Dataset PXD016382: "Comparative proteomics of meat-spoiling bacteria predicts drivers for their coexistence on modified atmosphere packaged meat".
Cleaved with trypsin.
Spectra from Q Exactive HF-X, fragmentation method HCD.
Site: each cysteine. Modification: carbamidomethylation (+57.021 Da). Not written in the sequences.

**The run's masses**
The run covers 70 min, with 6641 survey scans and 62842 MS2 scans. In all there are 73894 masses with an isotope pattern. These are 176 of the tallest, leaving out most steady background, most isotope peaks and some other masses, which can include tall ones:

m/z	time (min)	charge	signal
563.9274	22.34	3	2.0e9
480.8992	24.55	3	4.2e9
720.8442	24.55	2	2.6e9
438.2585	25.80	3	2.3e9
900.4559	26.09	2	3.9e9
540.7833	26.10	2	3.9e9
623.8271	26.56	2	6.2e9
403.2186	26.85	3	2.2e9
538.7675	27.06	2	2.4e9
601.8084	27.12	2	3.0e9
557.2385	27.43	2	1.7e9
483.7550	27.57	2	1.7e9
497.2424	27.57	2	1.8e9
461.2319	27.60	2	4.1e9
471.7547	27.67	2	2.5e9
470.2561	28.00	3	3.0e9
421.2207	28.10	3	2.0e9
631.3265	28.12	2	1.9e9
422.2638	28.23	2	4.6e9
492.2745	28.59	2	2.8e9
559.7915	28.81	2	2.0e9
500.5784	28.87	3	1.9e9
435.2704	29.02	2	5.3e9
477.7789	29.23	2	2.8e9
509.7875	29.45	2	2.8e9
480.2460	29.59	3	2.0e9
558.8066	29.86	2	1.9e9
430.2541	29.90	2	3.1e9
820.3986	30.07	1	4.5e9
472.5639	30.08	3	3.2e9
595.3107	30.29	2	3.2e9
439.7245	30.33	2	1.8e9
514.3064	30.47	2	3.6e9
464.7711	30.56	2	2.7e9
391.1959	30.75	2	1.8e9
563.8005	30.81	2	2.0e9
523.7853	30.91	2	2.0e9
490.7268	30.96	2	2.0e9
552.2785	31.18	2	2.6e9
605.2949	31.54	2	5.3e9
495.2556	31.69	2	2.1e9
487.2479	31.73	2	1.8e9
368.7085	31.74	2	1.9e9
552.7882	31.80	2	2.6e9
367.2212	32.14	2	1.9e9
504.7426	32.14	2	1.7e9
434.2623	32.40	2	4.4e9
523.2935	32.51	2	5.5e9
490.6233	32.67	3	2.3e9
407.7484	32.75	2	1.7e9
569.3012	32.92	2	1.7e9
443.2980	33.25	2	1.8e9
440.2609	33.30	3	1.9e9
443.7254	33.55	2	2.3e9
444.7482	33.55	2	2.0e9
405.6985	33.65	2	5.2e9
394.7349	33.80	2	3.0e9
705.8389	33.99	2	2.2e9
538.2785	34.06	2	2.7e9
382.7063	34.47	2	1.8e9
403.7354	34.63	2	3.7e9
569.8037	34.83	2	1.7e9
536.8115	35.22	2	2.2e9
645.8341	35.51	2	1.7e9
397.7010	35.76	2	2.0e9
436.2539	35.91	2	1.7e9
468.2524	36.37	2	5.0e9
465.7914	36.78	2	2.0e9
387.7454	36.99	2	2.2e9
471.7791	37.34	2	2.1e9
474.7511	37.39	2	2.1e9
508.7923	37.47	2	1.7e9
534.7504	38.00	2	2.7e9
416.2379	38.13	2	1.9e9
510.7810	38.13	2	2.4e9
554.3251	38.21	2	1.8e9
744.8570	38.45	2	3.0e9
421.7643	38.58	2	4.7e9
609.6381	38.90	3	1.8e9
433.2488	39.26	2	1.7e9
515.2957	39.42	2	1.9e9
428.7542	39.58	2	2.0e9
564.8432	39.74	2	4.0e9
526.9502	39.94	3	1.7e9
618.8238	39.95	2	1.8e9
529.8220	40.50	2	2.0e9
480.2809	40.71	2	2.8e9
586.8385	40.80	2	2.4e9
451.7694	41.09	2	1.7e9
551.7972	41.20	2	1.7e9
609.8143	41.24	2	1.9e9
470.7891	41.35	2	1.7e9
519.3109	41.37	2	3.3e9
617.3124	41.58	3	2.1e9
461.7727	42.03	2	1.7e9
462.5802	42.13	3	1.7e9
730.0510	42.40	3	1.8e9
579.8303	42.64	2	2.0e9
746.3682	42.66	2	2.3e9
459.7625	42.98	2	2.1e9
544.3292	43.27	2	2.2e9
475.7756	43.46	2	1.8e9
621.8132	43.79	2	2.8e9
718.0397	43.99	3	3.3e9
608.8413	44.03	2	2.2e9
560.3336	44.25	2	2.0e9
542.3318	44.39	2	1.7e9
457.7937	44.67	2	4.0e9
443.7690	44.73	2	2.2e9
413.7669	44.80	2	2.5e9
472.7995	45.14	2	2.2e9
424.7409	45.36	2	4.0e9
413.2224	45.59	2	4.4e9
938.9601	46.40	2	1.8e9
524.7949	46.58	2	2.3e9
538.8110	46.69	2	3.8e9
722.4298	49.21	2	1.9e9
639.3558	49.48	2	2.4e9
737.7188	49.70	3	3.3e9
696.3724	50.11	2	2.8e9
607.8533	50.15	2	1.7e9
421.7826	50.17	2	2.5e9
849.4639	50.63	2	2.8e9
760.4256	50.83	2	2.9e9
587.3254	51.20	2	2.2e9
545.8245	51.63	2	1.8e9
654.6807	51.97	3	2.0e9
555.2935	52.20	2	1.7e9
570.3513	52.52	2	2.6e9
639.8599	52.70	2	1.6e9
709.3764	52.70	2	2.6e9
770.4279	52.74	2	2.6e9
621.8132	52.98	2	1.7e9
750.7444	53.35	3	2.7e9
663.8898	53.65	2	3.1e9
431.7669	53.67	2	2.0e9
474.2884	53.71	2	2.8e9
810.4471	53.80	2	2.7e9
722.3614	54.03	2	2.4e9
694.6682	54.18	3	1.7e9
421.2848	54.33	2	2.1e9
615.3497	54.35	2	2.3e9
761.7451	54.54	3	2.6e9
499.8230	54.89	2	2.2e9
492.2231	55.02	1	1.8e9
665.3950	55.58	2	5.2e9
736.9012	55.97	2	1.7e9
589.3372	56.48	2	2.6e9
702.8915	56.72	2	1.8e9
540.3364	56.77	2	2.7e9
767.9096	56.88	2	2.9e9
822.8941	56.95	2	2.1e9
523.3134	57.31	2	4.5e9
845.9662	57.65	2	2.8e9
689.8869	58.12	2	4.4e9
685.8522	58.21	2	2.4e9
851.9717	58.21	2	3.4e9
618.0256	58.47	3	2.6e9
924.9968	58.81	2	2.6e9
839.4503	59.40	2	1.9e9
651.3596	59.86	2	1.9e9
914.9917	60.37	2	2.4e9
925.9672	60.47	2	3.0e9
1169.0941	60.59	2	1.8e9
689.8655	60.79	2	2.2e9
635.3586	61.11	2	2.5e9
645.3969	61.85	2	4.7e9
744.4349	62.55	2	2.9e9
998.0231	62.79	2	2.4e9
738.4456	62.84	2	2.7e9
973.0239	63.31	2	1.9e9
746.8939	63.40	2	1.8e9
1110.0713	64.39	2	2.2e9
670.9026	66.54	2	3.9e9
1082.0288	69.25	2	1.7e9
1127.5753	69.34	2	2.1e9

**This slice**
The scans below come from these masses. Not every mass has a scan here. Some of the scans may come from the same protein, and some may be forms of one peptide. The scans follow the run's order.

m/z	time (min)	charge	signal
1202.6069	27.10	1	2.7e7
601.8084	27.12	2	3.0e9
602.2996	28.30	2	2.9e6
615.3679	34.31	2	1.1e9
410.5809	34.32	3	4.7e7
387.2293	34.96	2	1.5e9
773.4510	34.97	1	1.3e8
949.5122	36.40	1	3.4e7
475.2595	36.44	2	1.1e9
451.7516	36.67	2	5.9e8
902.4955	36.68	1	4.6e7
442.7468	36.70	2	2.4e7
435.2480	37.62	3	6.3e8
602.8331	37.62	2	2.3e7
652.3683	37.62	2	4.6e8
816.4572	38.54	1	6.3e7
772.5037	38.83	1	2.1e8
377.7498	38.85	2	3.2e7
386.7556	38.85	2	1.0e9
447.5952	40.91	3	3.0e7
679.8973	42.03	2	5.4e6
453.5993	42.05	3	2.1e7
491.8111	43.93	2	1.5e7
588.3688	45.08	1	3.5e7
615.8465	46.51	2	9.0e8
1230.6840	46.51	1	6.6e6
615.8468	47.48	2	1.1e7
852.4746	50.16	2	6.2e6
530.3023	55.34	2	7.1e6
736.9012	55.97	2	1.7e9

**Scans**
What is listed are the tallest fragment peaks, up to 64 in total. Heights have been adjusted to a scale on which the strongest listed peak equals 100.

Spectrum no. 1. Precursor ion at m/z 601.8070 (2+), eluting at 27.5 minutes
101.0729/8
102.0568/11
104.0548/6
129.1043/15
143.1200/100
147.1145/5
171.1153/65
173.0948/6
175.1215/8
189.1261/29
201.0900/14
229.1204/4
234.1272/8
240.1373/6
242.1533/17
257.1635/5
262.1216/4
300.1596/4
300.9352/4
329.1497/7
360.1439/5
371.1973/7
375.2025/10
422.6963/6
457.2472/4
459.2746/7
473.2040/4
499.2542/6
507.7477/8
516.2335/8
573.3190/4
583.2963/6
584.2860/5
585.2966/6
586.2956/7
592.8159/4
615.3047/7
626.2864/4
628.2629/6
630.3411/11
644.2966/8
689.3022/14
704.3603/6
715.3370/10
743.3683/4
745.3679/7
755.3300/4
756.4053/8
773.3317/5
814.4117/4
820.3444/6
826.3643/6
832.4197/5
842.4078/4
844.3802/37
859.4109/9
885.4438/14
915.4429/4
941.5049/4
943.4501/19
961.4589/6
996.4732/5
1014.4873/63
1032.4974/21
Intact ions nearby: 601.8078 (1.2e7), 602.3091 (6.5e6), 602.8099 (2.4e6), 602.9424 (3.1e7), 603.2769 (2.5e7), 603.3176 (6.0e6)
Annotation: 189.1261: y2 | 704.3603: y6 | 832.4197: y7 | 961.4589: y8 | 1032.4974: y9 | 171.1153: b2 | 242.1533: b3 | 371.1973: b4 | 499.2542: b5 | 756.4053: b7 | 885.4438: b8 | 1014.4873: b9 | 507.7477: b9^2 | 300.1596: y3-H2O | 814.4117: y7-H2O | 943.4501: y8-H2O | 996.4732: b9-H2O | 143.1200: a2 | 173.0948: int. AE-CO | 201.0900: int. AE | 229.1204: int. EV | 257.1635: int. QK | 329.1497: int. AEQ | 457.2472: int. AEQK | 516.2335: int. KEEE | 101.0729: immonium Q | 102.0568: immonium E
Candidate: AVAEQKEEEVA 99%

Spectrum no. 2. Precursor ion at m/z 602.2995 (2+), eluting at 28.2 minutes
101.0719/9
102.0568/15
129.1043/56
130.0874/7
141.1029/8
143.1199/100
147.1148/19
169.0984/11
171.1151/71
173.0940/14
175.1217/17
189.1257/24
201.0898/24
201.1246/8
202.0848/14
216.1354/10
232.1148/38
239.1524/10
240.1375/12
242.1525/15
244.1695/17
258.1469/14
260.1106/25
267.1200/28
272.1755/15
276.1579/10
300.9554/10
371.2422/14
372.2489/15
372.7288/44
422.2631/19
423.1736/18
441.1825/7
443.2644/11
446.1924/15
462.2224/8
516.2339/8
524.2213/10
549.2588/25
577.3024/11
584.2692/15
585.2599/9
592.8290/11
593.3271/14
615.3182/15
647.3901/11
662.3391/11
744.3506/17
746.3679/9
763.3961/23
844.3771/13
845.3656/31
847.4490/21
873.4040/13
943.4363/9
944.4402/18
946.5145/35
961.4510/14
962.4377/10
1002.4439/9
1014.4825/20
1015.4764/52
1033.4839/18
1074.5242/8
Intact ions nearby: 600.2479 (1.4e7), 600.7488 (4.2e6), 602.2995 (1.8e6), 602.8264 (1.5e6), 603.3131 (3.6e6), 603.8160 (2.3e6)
Annotation: no assignments
Candidate: no reliable match

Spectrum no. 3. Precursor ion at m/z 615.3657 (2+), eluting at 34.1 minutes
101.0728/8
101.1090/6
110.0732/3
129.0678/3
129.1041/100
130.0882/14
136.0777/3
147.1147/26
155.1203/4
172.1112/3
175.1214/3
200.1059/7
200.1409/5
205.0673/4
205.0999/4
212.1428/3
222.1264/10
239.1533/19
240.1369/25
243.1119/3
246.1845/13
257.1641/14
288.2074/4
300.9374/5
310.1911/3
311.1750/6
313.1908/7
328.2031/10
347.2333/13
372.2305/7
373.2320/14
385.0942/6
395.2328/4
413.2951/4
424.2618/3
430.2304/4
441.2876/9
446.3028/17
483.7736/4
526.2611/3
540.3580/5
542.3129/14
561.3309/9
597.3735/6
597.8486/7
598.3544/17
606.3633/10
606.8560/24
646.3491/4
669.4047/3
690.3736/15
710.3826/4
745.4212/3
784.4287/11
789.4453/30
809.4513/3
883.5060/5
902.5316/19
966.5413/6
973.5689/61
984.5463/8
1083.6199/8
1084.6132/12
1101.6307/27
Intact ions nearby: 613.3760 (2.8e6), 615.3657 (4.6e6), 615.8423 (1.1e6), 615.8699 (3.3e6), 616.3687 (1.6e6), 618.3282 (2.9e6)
Annotation: 147.1147: y1 | 246.1845: y2 | 347.2333: y3 | 446.3028: y4 | 561.3309: y5 | 690.3736: y6 | 789.4453: y7 | 902.5316: y8 | 973.5689: y9 | 1101.6307: y10 | 257.1641: b2 | 328.2031: b3 | 441.2876: b4 | 540.3580: b5 | 669.4047: b6 | 784.4287: b7 | 883.5060: b8 | 984.5463: b9 | 1083.6199: b10 | 542.3129: b10^2 | 129.1041: y1-H2O | 130.0882: y1-NH3 | 239.1533: b2-H2O | 240.1369: b2-NH3 | 310.1911: b3-H2O | 311.1750: b3-NH3 | 424.2618: b4-NH3 | 966.5413: b9-H2O | 483.7736: b9-H2O^2 | 101.1090: a1 | 413.2951: a4 | 606.3633: precursor-H2O^2 | 606.8560: precursor-NH3^2 | 172.1112: int. QA-CO | 200.1059: int. QA | 313.1908: int. QAI | 101.0728: immonium Q
Candidate: KQAIVEDVTVK 99%

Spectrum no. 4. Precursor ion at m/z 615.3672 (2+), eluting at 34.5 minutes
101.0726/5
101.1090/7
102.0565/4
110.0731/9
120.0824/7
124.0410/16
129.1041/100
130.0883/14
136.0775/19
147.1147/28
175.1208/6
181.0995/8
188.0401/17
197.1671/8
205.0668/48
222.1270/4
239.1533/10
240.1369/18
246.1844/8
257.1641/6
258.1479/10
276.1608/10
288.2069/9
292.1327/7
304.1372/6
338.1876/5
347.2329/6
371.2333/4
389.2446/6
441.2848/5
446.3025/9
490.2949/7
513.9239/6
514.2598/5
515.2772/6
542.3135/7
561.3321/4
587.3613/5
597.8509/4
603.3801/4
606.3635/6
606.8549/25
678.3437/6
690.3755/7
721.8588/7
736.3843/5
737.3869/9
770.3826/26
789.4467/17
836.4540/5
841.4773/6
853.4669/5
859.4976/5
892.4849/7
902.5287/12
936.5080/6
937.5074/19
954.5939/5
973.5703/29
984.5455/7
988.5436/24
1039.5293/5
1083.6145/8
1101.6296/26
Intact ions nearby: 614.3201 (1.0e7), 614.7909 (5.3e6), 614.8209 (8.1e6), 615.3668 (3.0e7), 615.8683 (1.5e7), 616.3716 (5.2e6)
The same precursor as scan 3 and at about the same time. Shared peaks include scan 3's y3, y4, y5, y6, y7, y8, y9 and y10.
Annotation: 147.1147: y1 | 246.1844: y2 | 347.2329: y3 | 446.3025: y4 | 561.3321: y5 | 690.3755: y6 | 789.4467: y7 | 902.5287: y8 | 973.5703: y9 | 1101.6296: y10 | 257.1641: b2 | 441.2848: b4 | 984.5455: b9 | 1083.6145: b10 | 542.3135: b10^2 | 129.1041: y1-H2O | 130.0883: y1-NH3 | 239.1533: b2-H2O | 240.1369: b2-NH3 | 101.1090: a1 | 606.3635: precursor-H2O^2 | 606.8549: precursor-NH3^2 | 101.0726: immonium Q | 102.0565: immonium E
Candidate: KQAIVEDVTVK 99%
Likely interfering peptide: GM[Oxidation]VPSGASTGEHEAVELR, charge 3, m/z 614.97; its peaks: 175.1208: y1 | 205.0668: b2 | 288.2069: y2 | 304.1372: b3 | 587.3613: y5 | 853.4669: y7 | 1039.5293: y9

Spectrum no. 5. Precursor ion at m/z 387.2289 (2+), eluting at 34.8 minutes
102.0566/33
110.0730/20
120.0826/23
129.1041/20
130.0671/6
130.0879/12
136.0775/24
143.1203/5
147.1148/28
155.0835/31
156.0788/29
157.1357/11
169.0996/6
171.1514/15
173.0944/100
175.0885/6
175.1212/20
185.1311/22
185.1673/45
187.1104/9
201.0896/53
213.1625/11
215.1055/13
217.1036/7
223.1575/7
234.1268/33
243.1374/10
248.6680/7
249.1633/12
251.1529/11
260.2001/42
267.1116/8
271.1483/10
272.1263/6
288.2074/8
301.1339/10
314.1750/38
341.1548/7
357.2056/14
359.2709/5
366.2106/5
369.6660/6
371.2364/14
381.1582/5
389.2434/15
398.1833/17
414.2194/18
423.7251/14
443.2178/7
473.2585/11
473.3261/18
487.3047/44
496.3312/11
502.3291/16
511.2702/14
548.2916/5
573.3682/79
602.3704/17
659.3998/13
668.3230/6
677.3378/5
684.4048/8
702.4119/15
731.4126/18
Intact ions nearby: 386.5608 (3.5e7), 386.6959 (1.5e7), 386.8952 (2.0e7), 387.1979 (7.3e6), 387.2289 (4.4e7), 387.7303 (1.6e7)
Annotation: 147.1148: y1 | 260.2001: y2 | 389.2434: y3 | 502.3291: y4 | 573.3682: y5 | 702.4119: y6 | 201.0896: b2 | 272.1263: b3 | 129.1041: y1-H2O | 130.0879: y1-NH3 | 371.2364: y3-H2O | 684.4048: y6-H2O | 173.0944: a2 | 314.1750: int. EAL | 443.2178: int. EALE | 102.0566: immonium E
Candidate: AEALEIK 99%

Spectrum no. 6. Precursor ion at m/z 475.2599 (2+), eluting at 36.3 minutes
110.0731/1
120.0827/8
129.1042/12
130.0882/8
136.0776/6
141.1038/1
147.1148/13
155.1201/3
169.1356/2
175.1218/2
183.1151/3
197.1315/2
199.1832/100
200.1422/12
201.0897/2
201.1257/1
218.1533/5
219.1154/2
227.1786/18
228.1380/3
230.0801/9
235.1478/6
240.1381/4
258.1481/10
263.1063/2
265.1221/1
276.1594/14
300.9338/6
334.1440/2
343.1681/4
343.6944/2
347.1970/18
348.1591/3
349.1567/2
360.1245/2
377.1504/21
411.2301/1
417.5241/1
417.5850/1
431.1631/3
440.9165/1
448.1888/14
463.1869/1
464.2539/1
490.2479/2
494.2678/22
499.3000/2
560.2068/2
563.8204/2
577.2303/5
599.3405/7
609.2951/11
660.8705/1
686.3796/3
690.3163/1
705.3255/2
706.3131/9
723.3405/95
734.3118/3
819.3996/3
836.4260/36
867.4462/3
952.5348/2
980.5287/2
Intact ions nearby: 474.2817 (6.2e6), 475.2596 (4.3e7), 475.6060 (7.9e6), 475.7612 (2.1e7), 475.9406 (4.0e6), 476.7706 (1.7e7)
Annotation: 147.1148: y1 | 276.1594: y2 | 347.1970: y3 | 494.2678: y4 | 609.2951: y5 | 723.3405: y6 | 836.4260: y7 | 227.1786: b2 | 129.1042: y1-H2O | 130.0882: y1-NH3 | 258.1481: y2-H2O | 705.3255: y6-H2O | 706.3131: y6-NH3 | 819.3996: y7-NH3 | 199.1832: a2 | 200.1422: int. IN-CO | 201.0897: int. AE | 219.1154: int. FA | 228.1380: int. IN | 230.0801: int. ND | 263.1063: int. DF | 334.1440: int. DFA | 343.1681: int. IND | 348.1591: int. FAE | 377.1504: int. NDF | 448.1888: int. NDFA | 463.1869: int. DFAE | 120.0827: immonium F
Candidate: IINDFAEK 99%

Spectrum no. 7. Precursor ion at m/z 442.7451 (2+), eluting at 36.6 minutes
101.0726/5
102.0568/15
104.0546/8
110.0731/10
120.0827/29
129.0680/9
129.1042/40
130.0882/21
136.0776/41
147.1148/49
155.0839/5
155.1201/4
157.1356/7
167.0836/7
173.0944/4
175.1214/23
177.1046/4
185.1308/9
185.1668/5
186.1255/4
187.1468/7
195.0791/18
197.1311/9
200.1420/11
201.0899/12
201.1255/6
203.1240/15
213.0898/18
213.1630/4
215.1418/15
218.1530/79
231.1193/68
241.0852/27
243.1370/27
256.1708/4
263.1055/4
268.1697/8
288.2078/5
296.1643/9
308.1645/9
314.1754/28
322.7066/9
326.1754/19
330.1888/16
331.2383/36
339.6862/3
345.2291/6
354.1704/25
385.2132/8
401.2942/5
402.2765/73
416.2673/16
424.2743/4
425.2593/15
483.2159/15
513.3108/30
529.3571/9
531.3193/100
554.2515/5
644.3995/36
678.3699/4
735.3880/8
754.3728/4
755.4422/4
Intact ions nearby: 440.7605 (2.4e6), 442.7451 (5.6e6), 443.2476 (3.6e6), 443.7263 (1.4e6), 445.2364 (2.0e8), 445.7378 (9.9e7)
Annotation: 147.1148: y1 | 218.1530: y2 | 331.2383: y3 | 402.2765: y4 | 531.3193: y5 | 322.7066: y6^2 | 755.4422: y7 | 241.0852: b2 | 354.1704: b3 | 483.2159: b4 | 554.2515: b5 | 129.1042: y1-H2O | 130.0882: y1-NH3 | 200.1420: y2-H2O | 201.1255: y2-NH3 | 513.3108: y5-H2O | 102.0568: a1 | 213.0898: a2 | 326.1754: a3 | 157.1356: int. AL-CO | 173.0944: int. EA-CO | 185.1308: int. AL | 201.0899: int. EA | 215.1418: int. IE-CO | 243.1370: int. IE | 256.1708: int. ALA | 296.1643: int. IEA-H2O | 314.1754: int. IEA | 385.2132: int. EALA
Candidate: EE[Dehydrated]IEALAK 50%; E[Dehydrated]EIEALAK 40%
Same sequence; the site is what is uncertain.

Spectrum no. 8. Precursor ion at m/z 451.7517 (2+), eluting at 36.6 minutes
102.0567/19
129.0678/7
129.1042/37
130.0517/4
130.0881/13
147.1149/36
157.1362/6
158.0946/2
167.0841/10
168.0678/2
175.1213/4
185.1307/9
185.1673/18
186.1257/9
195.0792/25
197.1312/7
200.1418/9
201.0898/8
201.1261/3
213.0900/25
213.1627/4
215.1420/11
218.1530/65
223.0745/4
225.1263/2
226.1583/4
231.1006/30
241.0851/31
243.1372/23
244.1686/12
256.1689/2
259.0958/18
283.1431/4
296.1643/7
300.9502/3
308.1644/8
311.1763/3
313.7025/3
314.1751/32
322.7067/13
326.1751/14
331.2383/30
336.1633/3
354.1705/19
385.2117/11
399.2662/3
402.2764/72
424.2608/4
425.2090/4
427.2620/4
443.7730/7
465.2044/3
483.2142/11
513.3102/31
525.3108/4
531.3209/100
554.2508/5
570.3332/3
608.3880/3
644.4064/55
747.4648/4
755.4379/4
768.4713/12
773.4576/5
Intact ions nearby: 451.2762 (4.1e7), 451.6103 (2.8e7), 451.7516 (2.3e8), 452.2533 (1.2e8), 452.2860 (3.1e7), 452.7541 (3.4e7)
Annotation: 147.1149: y1 | 218.1530: y2 | 331.2383: y3 | 402.2764: y4 | 531.3209: y5 | 644.4064: y6 | 322.7067: y6^2 | 773.4576: y7 | 259.0958: b2 | 129.1042: y1-H2O | 130.0881: y1-NH3 | 200.1418: y2-H2O | 201.1261: y2-NH3 | 513.3102: y5-H2O | 313.7025: y6-H2O^2 | 755.4379: y7-H2O | 241.0851: b2-H2O | 354.1705: b3-H2O | 483.2142: b4-H2O | 554.2508: b5-H2O | 102.0567: a1 | 231.1006: a2 | 157.1362: int. AL-CO | 185.1307: int. AL | 201.0898: int. EA | 215.1420: int. EI-CO | 225.1263: int. EI-H2O | 243.1372: int. EI | 256.1689: int. ALA | 296.1643: int. IEA-H2O | 314.1751: int. IEA | 385.2117: int. EALA | 427.2620: int. IEAL
Candidate: EEIEALAK 99%

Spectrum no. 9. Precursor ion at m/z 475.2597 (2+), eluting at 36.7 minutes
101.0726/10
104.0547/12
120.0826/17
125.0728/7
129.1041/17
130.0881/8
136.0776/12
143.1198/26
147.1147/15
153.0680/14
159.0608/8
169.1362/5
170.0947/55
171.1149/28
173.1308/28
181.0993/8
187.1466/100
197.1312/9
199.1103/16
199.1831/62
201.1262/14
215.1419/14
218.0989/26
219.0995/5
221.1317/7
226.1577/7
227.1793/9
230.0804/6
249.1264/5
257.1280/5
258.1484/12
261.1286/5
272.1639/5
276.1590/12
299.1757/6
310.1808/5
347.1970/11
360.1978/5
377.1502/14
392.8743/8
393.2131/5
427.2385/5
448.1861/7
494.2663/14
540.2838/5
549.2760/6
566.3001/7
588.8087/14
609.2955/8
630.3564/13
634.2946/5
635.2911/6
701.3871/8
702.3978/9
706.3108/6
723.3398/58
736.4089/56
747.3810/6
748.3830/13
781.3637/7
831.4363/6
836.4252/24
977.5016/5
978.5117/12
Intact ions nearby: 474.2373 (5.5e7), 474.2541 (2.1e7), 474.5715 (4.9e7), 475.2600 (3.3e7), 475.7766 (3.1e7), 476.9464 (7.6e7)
The same precursor as scan 6 and at about the same time. The peaks in common include that scan's b2, y1, y2, y3, y4, y5, y6 and y7.
Annotation: 147.1147: y1 | 276.1590: y2 | 347.1970: y3 | 494.2663: y4 | 609.2955: y5 | 723.3398: y6 | 836.4252: y7 | 227.1793: b2 | 129.1041: y1-H2O | 130.0881: y1-NH3 | 258.1484: y2-H2O | 706.3108: y6-NH3 | 199.1831: a2 | 377.1502: int. NDF | 448.1861: int. NDFA | 120.0826: immonium F
Candidate: IINDFAEK 99%

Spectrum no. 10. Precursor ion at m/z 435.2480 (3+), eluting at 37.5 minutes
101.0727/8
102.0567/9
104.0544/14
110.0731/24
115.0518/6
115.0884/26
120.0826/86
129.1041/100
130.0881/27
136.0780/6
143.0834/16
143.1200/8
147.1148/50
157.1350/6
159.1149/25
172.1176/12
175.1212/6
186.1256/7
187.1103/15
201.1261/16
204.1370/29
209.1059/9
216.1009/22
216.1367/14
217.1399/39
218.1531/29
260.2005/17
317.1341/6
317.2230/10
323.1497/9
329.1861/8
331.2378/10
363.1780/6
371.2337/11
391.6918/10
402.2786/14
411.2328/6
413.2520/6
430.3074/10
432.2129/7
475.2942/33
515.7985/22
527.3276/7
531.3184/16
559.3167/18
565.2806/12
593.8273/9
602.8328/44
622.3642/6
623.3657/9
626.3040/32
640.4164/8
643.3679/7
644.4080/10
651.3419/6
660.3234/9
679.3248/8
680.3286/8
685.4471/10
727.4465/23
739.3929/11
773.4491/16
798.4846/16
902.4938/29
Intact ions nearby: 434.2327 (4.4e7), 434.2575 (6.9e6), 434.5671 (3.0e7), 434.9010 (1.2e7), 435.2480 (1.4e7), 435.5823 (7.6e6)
Compared with scan 8, the neutral mass is about 401.23 Da heavier. Recurring here: that scan's y1, y2, y3, y4, y5, y6 and y7. Moved by the same mass: scan 8's b2 to 660.3234 (b6 here).
Annotation: 147.1148: y1 | 218.1531: y2 | 331.2378: y3 | 402.2786: y4 | 531.3184: y5 | 644.4080: y6 | 773.4491: y7 | 902.4938: y8 | 515.7985: y9^2 | 559.3167: y10^2 | 602.8328: y11^2 | 187.1103: b2 | 660.3234: b6 | 129.1041: y1-H2O | 130.0881: y1-NH3 | 201.1261: y2-NH3 | 593.8273: y11-H2O^2 | 159.1149: a2 | 432.2129: int. SSKE | 102.0567: immonium E
Candidate: VSSKEEIEALAK 99%

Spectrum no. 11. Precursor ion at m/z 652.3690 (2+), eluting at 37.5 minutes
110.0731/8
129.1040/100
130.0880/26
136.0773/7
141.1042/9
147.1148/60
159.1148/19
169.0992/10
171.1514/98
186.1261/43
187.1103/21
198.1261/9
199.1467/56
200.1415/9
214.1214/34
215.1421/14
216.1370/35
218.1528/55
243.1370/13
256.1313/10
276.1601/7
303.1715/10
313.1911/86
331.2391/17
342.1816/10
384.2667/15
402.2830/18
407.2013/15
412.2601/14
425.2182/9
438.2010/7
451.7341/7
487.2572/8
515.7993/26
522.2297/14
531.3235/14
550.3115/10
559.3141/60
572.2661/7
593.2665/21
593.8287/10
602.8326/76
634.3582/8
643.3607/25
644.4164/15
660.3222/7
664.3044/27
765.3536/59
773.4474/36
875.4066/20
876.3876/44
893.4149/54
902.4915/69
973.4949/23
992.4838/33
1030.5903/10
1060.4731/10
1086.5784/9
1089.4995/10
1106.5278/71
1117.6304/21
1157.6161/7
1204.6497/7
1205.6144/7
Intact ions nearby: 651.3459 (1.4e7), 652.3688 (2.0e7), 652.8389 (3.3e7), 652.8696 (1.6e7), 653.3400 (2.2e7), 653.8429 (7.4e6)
Same neutral mass as scan 10, at another charge and at about the same time. Shared peaks include that scan's y4, y5, y6, y7, y8, y9^2, y10^2 and y11^2.
Annotation: 147.1148: y1 | 218.1528: y2 | 331.2391: y3 | 402.2830: y4 | 531.3235: y5 | 644.4164: y6 | 773.4474: y7 | 902.4915: y8 | 1030.5903: y9 | 515.7993: y9^2 | 1117.6304: y10 | 559.3141: y10^2 | 1204.6497: y11 | 602.8326: y11^2 | 187.1103: b2 | 660.3222: b6 | 451.7341: b8^2 | 973.4949: b9 | 487.2572: b9^2 | 1086.5784: b10 | 1157.6161: b11 | 129.1040: y1-H2O | 130.0880: y1-NH3 | 200.1415: y2-H2O | 384.2667: y4-H2O | 550.3115: y10-H2O^2 | 593.8287: y11-H2O^2 | 169.0992: b2-H2O | 256.1313: b3-H2O | 159.1148: a2 | 643.3607: precursor-H2O^2 | 303.1715: int. SSK
Candidate: VSSKEEIEALAK 99%

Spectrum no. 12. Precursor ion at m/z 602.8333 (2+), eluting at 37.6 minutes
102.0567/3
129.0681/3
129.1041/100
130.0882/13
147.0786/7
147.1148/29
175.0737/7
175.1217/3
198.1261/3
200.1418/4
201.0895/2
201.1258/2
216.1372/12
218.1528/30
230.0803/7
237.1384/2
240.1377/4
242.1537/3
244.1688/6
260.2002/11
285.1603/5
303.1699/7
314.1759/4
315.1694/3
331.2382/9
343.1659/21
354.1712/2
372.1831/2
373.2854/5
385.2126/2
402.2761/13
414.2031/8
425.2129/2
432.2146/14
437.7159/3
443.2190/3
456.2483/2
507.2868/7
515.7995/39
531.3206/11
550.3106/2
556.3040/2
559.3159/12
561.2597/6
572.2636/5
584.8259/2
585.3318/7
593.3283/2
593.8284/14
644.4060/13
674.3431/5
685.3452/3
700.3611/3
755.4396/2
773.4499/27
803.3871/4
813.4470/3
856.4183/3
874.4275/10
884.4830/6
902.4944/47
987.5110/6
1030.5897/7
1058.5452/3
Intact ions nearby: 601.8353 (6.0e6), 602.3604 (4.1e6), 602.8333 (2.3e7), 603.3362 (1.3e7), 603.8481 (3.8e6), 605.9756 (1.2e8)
Against scan 10, the neutral mass is about 99.07 Da lighter. The two peak together, so the shorter may have broken off the longer in the ion source. Shared peaks include scan 10's y3, y4, y5, y6, y7, y8, y9^2 and y10^2. Shifted by that mass: that scan's b6 to 561.2597 (b5 here).
Annotation: 147.1148: y1 | 218.1528: y2 | 331.2382: y3 | 402.2761: y4 | 531.3206: y5 | 644.4060: y6 | 773.4499: y7 | 902.4944: y8 | 1030.5897: y9 | 515.7995: y9^2 | 559.3159: y10^2 | 175.0737: b2 | 303.1699: b3 | 432.2146: b4 | 561.2597: b5 | 674.3431: b6 | 803.3871: b7 | 874.4275: b8 | 437.7159: b8^2 | 987.5110: b9 | 1058.5452: b10 | 129.1041: y1-H2O | 130.0882: y1-NH3 | 200.1418: y2-H2O | 201.1258: y2-NH3 | 755.4396: y7-H2O | 884.4830: y8-H2O | 507.2868: y9-NH3^2 | 550.3106: y10-H2O^2 | 285.1603: b3-H2O | 414.2031: b4-H2O | 856.4183: b8-H2O | 147.0786: a2 | 593.8284: precursor-H2O^2 | 198.1261: int. SK-H2O | 201.0895: int. EA | 216.1372: int. SK | 314.1759: int. IEA | 354.1712: int. EEI-H2O | 372.1831: int. EEI | 385.2126: int. EALA | 443.2190: int. EIEA | 102.0567: immonium E
Candidate: SSKEEIEALAK 99%

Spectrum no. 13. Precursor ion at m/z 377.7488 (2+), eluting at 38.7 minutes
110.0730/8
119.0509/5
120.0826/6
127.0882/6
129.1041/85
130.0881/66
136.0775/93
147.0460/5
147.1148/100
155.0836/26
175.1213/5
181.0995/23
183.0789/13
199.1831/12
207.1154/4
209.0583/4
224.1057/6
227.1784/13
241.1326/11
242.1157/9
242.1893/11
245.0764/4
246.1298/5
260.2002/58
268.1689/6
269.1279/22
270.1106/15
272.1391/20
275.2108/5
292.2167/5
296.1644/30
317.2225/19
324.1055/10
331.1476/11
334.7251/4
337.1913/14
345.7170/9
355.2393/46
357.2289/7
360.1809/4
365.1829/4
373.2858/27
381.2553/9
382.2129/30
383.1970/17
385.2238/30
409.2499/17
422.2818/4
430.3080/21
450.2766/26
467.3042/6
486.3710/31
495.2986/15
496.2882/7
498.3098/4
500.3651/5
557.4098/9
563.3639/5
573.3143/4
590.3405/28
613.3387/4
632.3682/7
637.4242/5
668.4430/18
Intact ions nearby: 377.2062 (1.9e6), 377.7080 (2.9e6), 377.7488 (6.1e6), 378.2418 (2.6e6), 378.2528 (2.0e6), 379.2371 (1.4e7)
Annotation: 147.1148: y1 | 260.2002: y2 | 373.2858: y3 | 486.3710: y4 | 557.4098: y5 | 269.1279: b3 | 382.2129: b4 | 495.2986: b5 | 129.1041: y1-H2O | 130.0881: y1-NH3 | 242.1893: y2-H2O | 365.1829: b4-NH3 | 241.1326: a3 | 467.3042: a5 | 268.1689: int. T[Dehydrated]AL | 381.2553: int. T[Dehydrated]ALI
Candidate: NT[Dehydrated]ALIIK 90%

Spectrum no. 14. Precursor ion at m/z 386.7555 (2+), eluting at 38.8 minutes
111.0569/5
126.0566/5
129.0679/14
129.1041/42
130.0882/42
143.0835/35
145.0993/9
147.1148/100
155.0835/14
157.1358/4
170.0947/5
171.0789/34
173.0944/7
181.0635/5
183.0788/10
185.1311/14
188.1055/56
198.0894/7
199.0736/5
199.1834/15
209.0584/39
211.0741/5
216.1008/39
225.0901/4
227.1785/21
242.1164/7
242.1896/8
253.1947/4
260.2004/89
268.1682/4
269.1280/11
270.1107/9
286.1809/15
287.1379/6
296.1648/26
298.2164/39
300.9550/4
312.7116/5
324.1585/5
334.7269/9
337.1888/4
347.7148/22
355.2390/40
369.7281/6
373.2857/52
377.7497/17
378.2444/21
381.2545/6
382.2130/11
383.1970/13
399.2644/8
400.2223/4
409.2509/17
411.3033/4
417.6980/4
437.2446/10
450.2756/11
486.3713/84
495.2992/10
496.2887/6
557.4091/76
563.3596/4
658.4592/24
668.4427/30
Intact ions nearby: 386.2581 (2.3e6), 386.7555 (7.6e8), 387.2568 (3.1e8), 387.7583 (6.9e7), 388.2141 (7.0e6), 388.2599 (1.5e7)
Compared with scan 13, this peptide measures about 18.01 Da heavier. Shared peaks include scan 13's y1, y2, y3, y4 and y5. Shifted by that mass: that scan's b3 to 287.1379, b4 to 400.2223.
Annotation: 147.1148: y1 | 260.2004: y2 | 373.2857: y3 | 486.3713: y4 | 557.4091: y5 | 658.4592: y6 | 216.1008: b2 | 287.1379: b3 | 400.2223: b4 | 129.1041: y1-H2O | 130.0882: y1-NH3 | 242.1896: y2-H2O | 198.0894: b2-H2O | 199.0736: b2-NH3 | 269.1280: b3-H2O | 270.1107: b3-NH3 | 382.2130: b4-H2O | 383.1970: b4-NH3 | 495.2992: b5-H2O | 188.1055: a2 | 377.7497: precursor-H2O^2 | 378.2444: precursor-NH3^2 | 145.0993: int. TA-CO | 155.0835: int. TA-H2O | 157.1358: int. AL-CO | 173.0944: int. TA | 185.1311: int. AL | 199.1834: int. LI-CO | 227.1785: int. LI | 268.1682: int. TAL-H2O | 286.1809: int. TAL | 298.2164: int. ALI | 399.2644: int. TALI | 411.3033: int. ALII
Candidate: NTALIIK 99%

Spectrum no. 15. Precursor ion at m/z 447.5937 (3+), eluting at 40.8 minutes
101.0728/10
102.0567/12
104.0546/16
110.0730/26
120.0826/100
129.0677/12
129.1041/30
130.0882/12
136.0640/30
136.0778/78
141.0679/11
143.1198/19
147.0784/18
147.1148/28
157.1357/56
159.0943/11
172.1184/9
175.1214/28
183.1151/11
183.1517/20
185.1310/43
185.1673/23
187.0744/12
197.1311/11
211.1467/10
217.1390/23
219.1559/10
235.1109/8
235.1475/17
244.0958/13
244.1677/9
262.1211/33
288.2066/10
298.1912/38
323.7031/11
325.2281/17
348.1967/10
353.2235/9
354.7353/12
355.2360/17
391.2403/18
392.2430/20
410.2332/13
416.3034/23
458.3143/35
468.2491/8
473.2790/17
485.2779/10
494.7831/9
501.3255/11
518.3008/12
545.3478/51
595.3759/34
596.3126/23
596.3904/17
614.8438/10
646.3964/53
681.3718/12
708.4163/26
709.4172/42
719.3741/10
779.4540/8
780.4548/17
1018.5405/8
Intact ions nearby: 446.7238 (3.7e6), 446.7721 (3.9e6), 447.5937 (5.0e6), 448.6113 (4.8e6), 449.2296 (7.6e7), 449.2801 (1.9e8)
Annotation: 147.1148: y1 | 416.3034: y3 | 545.3478: y4 | 646.3964: y5 | 323.7031: y5^2 | 494.7831: y8^2 | 353.2235: b4 | 468.2491: b5 | 596.3126: b6 | 129.1041: y1-H2O | 130.0882: y1-NH3 | 143.1198: a2 | 325.2281: a4 | 101.0728: immonium Q | 102.0567: immonium E
Candidate: GLT[Dehydrated]VDQVTELRK 75%; GLTVD[Dehydrated]QVTELRK 10%
Same sequence; the site is what is uncertain.

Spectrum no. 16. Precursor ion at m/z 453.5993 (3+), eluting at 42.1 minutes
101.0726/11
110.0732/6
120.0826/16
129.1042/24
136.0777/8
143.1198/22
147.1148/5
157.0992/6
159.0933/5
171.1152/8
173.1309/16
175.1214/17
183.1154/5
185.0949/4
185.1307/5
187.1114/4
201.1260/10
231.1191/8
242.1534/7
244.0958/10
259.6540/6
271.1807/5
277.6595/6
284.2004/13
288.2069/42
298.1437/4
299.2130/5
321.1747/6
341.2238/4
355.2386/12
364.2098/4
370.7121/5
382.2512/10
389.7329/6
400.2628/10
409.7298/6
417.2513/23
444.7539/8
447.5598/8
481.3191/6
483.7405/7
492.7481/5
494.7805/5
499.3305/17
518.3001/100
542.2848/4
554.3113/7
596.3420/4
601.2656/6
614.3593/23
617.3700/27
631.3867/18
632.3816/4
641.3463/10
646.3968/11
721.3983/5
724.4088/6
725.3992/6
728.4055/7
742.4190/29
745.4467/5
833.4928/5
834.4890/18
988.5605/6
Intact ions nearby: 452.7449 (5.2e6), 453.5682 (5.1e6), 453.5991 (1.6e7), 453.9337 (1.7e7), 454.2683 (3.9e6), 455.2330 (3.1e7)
Annotation: 147.1148: y1 | 646.3968: y5 | 988.5605: y8 | 494.7805: y8^2 | 171.1152: b2 | 129.1042: y1-H2O | 143.1198: a2 | 101.0726: immonium Q
Candidate: GLTVDQVTELRK 90%

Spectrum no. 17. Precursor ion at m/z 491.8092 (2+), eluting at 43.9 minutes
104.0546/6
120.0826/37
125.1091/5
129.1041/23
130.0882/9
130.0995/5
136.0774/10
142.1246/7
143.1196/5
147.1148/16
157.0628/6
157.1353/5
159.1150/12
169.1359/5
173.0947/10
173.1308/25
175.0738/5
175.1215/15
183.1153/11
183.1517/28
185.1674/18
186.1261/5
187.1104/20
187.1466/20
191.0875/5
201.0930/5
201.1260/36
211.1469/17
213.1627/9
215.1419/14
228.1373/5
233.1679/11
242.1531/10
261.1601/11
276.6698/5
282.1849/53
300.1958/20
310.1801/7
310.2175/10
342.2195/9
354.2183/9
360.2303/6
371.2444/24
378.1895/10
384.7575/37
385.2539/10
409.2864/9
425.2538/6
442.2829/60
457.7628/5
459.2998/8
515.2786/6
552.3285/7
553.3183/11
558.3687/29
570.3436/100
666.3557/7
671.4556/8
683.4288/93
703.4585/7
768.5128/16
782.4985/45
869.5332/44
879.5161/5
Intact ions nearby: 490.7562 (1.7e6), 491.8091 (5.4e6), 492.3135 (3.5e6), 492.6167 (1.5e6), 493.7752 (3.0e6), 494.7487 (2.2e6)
Annotation: 175.1215: y1 | 371.2444: y3 | 442.2829: y4 | 570.3436: y5 | 683.4288: y6 | 342.2195: y6^2 | 782.4985: y7 | 869.5332: y8 | 201.1260: b2 | 300.1958: b3 | 354.2183: y3-NH3 | 425.2538: y4-NH3 | 553.3183: y5-NH3 | 183.1153: b2-H2O | 282.1849: b3-H2O | 173.1308: a2 | 159.1150: int. SV-CO | 185.1674: int. VL-CO | 187.1104: int. SV | 213.1627: int. VL | 242.1531: int. LQ
Candidate: LSVLQAPVR 90%

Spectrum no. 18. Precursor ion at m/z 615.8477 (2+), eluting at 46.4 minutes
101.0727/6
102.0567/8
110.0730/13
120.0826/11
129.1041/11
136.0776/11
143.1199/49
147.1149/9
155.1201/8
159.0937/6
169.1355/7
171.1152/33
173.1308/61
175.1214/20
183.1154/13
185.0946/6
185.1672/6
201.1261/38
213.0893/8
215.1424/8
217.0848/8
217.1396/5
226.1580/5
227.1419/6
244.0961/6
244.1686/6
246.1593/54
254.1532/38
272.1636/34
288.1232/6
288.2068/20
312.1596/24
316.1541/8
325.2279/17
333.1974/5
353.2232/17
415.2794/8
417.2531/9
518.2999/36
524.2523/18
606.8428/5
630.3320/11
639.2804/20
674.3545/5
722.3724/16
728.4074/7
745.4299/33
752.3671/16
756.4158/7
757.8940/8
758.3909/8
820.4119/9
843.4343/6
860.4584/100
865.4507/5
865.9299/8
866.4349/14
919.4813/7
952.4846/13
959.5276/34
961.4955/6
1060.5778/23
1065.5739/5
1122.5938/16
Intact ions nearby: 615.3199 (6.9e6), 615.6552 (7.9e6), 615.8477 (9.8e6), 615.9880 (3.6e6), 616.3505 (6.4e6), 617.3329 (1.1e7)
Relative to scan 16, the neutral mass is about 128.10 Da lighter. Shared peaks include that scan's b2. Shifted by that mass: that scan's y5 to 518.2999 (y4 here), y8 to 860.4584 (y7 here).
Annotation: 175.1214: y1 | 288.2068: y2 | 417.2531: y3 | 518.2999: y4 | 745.4299: y6 | 860.4584: y7 | 959.5276: y8 | 1060.5778: y9 | 171.1152: b2 | 272.1636: b3 | 728.4074: y6-NH3 | 843.4343: y7-NH3 | 254.1532: b3-H2O | 353.2232: b4-H2O | 143.1199: a2 | 244.1686: a3 | 606.8428: precursor-H2O^2 | 215.1424: int. LT | 244.0961: int. DQ | 316.1541: int. TVD | 101.0727: immonium Q | 102.0567: immonium E
Candidate: GLTVDQVTELR 99%
Likely interfering peptide: LSEAPSHGLSIIDYDAR, charge 3, m/z 615.32; its peaks: 201.1261: b2 | 246.1593: y2 | 524.2523: y4 | 639.2804: y5 | 752.3671: y6 | 865.4507: y7 | 952.4846: y8 | 1065.5739: y9 | 1122.5938: y10

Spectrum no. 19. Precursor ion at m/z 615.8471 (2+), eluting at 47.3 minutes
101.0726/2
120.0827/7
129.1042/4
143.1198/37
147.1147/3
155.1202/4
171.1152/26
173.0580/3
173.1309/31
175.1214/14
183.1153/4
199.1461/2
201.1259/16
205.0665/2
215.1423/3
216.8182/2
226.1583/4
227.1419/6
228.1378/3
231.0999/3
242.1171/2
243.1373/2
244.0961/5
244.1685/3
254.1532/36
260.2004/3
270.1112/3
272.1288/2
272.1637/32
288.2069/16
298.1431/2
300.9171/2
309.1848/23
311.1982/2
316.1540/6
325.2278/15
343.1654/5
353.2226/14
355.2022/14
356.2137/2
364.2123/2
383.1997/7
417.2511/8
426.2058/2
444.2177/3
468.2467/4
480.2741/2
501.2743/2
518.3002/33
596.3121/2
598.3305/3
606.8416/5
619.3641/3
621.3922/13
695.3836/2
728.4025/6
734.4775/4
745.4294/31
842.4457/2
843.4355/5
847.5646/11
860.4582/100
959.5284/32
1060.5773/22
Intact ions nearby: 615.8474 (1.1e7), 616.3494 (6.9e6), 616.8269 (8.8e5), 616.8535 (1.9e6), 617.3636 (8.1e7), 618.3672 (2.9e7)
Same precursor as scan 18. The peaks in common include scan 18's y1, y2, y3, y4, y6, y7, y8 and y9.
Annotation: 175.1214: y1 | 288.2069: y2 | 417.2511: y3 | 518.3002: y4 | 309.1848: y5^2 | 745.4294: y6 | 860.4582: y7 | 959.5284: y8 | 1060.5773: y9 | 171.1152: b2 | 272.1637: b3 | 501.2743: y4-NH3 | 728.4025: y6-NH3 | 364.2123: y6-H2O^2 | 842.4457: y7-H2O | 843.4355: y7-NH3 | 254.1532: b3-H2O | 353.2226: b4-H2O | 468.2467: b5-H2O | 596.3121: b6-H2O | 695.3836: b7-H2O | 143.1198: a2 | 244.1685: a3 | 606.8416: precursor-H2O^2 | 173.1309: int. TV-CO | 183.1153: int. TV-H2O | 201.1259: int. TV | 215.1423: int. LT | 228.1378: int. QV | 231.0999: int. TE | 243.1373: int. EL | 244.0961: int. DQ | 298.1431: int. TVD-H2O | 316.1540: int. TVD | 343.1654: int. VDQ | 444.2177: int. TVDQ | 101.0726: immonium Q
Candidate: GLTVDQVTELR 99%

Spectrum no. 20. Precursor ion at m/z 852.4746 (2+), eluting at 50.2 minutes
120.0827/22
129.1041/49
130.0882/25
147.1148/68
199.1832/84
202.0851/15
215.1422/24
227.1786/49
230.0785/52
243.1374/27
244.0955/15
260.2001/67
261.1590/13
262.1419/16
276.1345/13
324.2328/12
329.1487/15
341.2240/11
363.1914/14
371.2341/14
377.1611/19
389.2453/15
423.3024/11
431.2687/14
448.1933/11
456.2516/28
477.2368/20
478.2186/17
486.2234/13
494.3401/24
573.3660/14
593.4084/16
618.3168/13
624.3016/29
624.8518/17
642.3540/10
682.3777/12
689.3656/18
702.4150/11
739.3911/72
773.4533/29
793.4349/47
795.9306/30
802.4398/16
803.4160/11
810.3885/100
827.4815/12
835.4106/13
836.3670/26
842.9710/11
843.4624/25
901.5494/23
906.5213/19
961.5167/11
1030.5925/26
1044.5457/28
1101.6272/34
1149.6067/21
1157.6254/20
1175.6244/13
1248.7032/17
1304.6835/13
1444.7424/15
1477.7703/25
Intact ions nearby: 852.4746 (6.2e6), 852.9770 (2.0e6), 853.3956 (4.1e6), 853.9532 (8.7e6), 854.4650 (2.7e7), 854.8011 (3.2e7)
Compared with scan 6, the neutral mass is about 754.43 Da heavier. Recurring here: that scan's b2 and y1. Moved by the same mass: that scan's y2 to 1030.5925 (y9 here), y3 to 1101.6272 (y10 here), y4 to 1248.7032 (y11 here), y6 to 1477.7703 (y13 here).
Annotation: 147.1148: y1 | 260.2001: y2 | 389.2453: y3 | 573.3660: y5 | 702.4150: y6 | 773.4533: y7 | 901.5494: y8 | 1030.5925: y9 | 1101.6272: y10 | 1248.7032: y11 | 624.8518: y11^2 | 682.3777: y12^2 | 1477.7703: y13 | 739.3911: y13^2 | 795.9306: y14^2 | 227.1786: b2 | 341.2240: b3 | 456.2516: b4 | 803.4160: b7 | 1444.7424: b13 | 129.1041: y1-H2O | 130.0882: y1-NH3 | 371.2341: y3-H2O | 199.1832: a2 | 843.4624: precursor-H2O^2 | 202.0851: int. ND-CO | 215.1422: int. LE-CO | 230.0785: int. ND | 243.1374: int. LE | 120.0827: immonium F
Candidate: IINDFAEKAEALEIK 99%

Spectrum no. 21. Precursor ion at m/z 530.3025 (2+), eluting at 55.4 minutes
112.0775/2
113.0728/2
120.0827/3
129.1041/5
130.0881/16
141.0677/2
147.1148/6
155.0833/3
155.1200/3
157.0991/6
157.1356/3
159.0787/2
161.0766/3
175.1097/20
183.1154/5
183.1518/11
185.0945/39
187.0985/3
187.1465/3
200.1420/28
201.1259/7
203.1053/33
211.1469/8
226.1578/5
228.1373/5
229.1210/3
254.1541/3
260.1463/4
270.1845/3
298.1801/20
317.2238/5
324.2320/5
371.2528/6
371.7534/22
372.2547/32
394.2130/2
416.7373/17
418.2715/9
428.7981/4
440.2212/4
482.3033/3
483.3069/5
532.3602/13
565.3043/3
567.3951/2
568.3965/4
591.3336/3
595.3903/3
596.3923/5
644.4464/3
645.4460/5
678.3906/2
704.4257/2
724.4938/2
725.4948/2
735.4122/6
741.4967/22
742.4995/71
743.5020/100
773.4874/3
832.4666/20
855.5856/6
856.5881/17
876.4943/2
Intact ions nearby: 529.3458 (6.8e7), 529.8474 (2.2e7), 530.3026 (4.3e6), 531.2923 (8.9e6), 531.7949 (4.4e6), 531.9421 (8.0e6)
Annotation: 147.1148: y1 | 565.3043: y5 | 678.3906: y6 | 735.4122: y7 | 832.4666: y8 | 416.7373: y8^2 | 228.1373: b2 | 129.1041: y1-H2O | 130.0881: y1-NH3 | 200.1420: a2 | 120.0827: immonium F
Candidate: NLPGLGDVFK 85%

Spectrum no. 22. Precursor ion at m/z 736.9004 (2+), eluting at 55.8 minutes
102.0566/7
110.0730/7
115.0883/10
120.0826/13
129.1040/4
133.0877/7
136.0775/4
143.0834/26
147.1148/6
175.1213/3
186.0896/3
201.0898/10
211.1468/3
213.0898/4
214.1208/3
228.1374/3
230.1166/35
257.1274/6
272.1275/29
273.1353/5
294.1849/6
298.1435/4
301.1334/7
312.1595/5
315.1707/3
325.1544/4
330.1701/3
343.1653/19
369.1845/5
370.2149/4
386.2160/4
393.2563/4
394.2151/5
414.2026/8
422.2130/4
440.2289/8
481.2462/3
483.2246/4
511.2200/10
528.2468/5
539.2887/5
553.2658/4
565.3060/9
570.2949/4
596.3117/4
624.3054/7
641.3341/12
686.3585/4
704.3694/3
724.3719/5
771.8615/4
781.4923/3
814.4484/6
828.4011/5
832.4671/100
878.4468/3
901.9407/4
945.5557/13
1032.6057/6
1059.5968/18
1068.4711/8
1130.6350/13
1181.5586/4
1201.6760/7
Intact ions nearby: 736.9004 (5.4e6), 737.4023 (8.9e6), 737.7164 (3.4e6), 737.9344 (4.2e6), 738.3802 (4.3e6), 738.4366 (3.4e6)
Relative to scan 21, this peptide measures about 413.20 Da heavier. The peaks in common include that scan's y1, y5 and y8. Moved by the same mass: that scan's b2 to 641.3341 (b7 here).
Annotation: 147.1148: y1 | 294.1849: y2 | 393.2563: y3 | 565.3060: y5 | 832.4671: y8 | 945.5557: y9 | 1059.5968: y10 | 1130.6350: y11 | 1201.6760: y12 | 143.0834: b2 | 272.1275: b3 | 343.1653: b4 | 414.2026: b5 | 528.2468: b6 | 641.3341: b7 | 129.1040: y1-H2O | 814.4484: y8-H2O | 325.1544: b4-H2O | 511.2200: b6-NH3 | 624.3054: b7-NH3 | 115.0883: a2 | 315.1707: a4 | 186.0896: int. AN | 201.0898: int. AE | 211.1468: int. LP | 228.1374: int. NL | 257.1274: int. AAN | 370.2149: int. AANL | 539.2887: int. PGLGDV | 102.0566: immonium E | 120.0826: immonium F
Candidate: AAEAANLPGLGDVFK 99%

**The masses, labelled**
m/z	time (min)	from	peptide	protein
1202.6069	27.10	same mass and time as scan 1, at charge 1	AVAEQKEEEVA	rplJ
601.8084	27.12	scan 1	AVAEQKEEEVA	rplJ
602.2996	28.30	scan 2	unassigned	-
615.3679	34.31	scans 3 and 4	KQAIVEDVTVK	rplJ
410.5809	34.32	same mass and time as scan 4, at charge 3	KQAIVEDVTVK	rplJ
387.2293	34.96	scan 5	AEALEIK	rplJ
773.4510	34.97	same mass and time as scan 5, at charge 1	AEALEIK	rplJ
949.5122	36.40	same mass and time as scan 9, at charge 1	IINDFAEK	rplJ
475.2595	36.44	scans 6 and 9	IINDFAEK	rplJ
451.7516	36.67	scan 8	EEIEALAK	rplJ
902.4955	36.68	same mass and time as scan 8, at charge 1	EEIEALAK	rplJ
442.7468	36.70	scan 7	EE[Dehydrated]IEALAK (site uncertain)	rplJ
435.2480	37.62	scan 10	VSSKEEIEALAK	rplJ
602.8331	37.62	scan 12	SSKEEIEALAK	rplJ
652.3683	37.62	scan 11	VSSKEEIEALAK	rplJ
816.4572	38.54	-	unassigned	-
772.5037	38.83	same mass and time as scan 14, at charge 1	NTALIIK	rplJ
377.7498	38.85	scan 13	NT[Dehydrated]ALIIK	rplJ
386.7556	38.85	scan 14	NTALIIK	rplJ
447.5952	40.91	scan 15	GLT[Dehydrated]VDQVTELRK (site uncertain)	rplJ
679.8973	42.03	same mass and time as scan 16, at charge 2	GLTVDQVTELRK	rplJ
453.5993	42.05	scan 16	GLTVDQVTELRK	rplJ
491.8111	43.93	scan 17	LSVLQAPVR	rplJ
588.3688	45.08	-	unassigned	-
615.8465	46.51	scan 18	GLTVDQVTELR	rplJ
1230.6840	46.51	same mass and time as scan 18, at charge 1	GLTVDQVTELR	rplJ
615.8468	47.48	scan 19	GLTVDQVTELR	rplJ
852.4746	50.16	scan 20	IINDFAEKAEALEIK	rplJ
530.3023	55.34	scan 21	NLPGLGDVFK	rplJ
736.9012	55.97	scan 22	AAEAANLPGLGDVFK	rplJ

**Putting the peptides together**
- Scans 1, 3, 4, 5, 6, 7, 8, 9, 10, 11, 12, 13, 14, 15, 16, 17, 18, 19, 20, 21 and 22: 14 peptides of Large ribosomal subunit protein uL10 (rplJ, A0AAW9JVB0). These scans cover residues 9-19, 33-44, 64-78, 96-110, 118-129 and 141-167 of its 167 residues.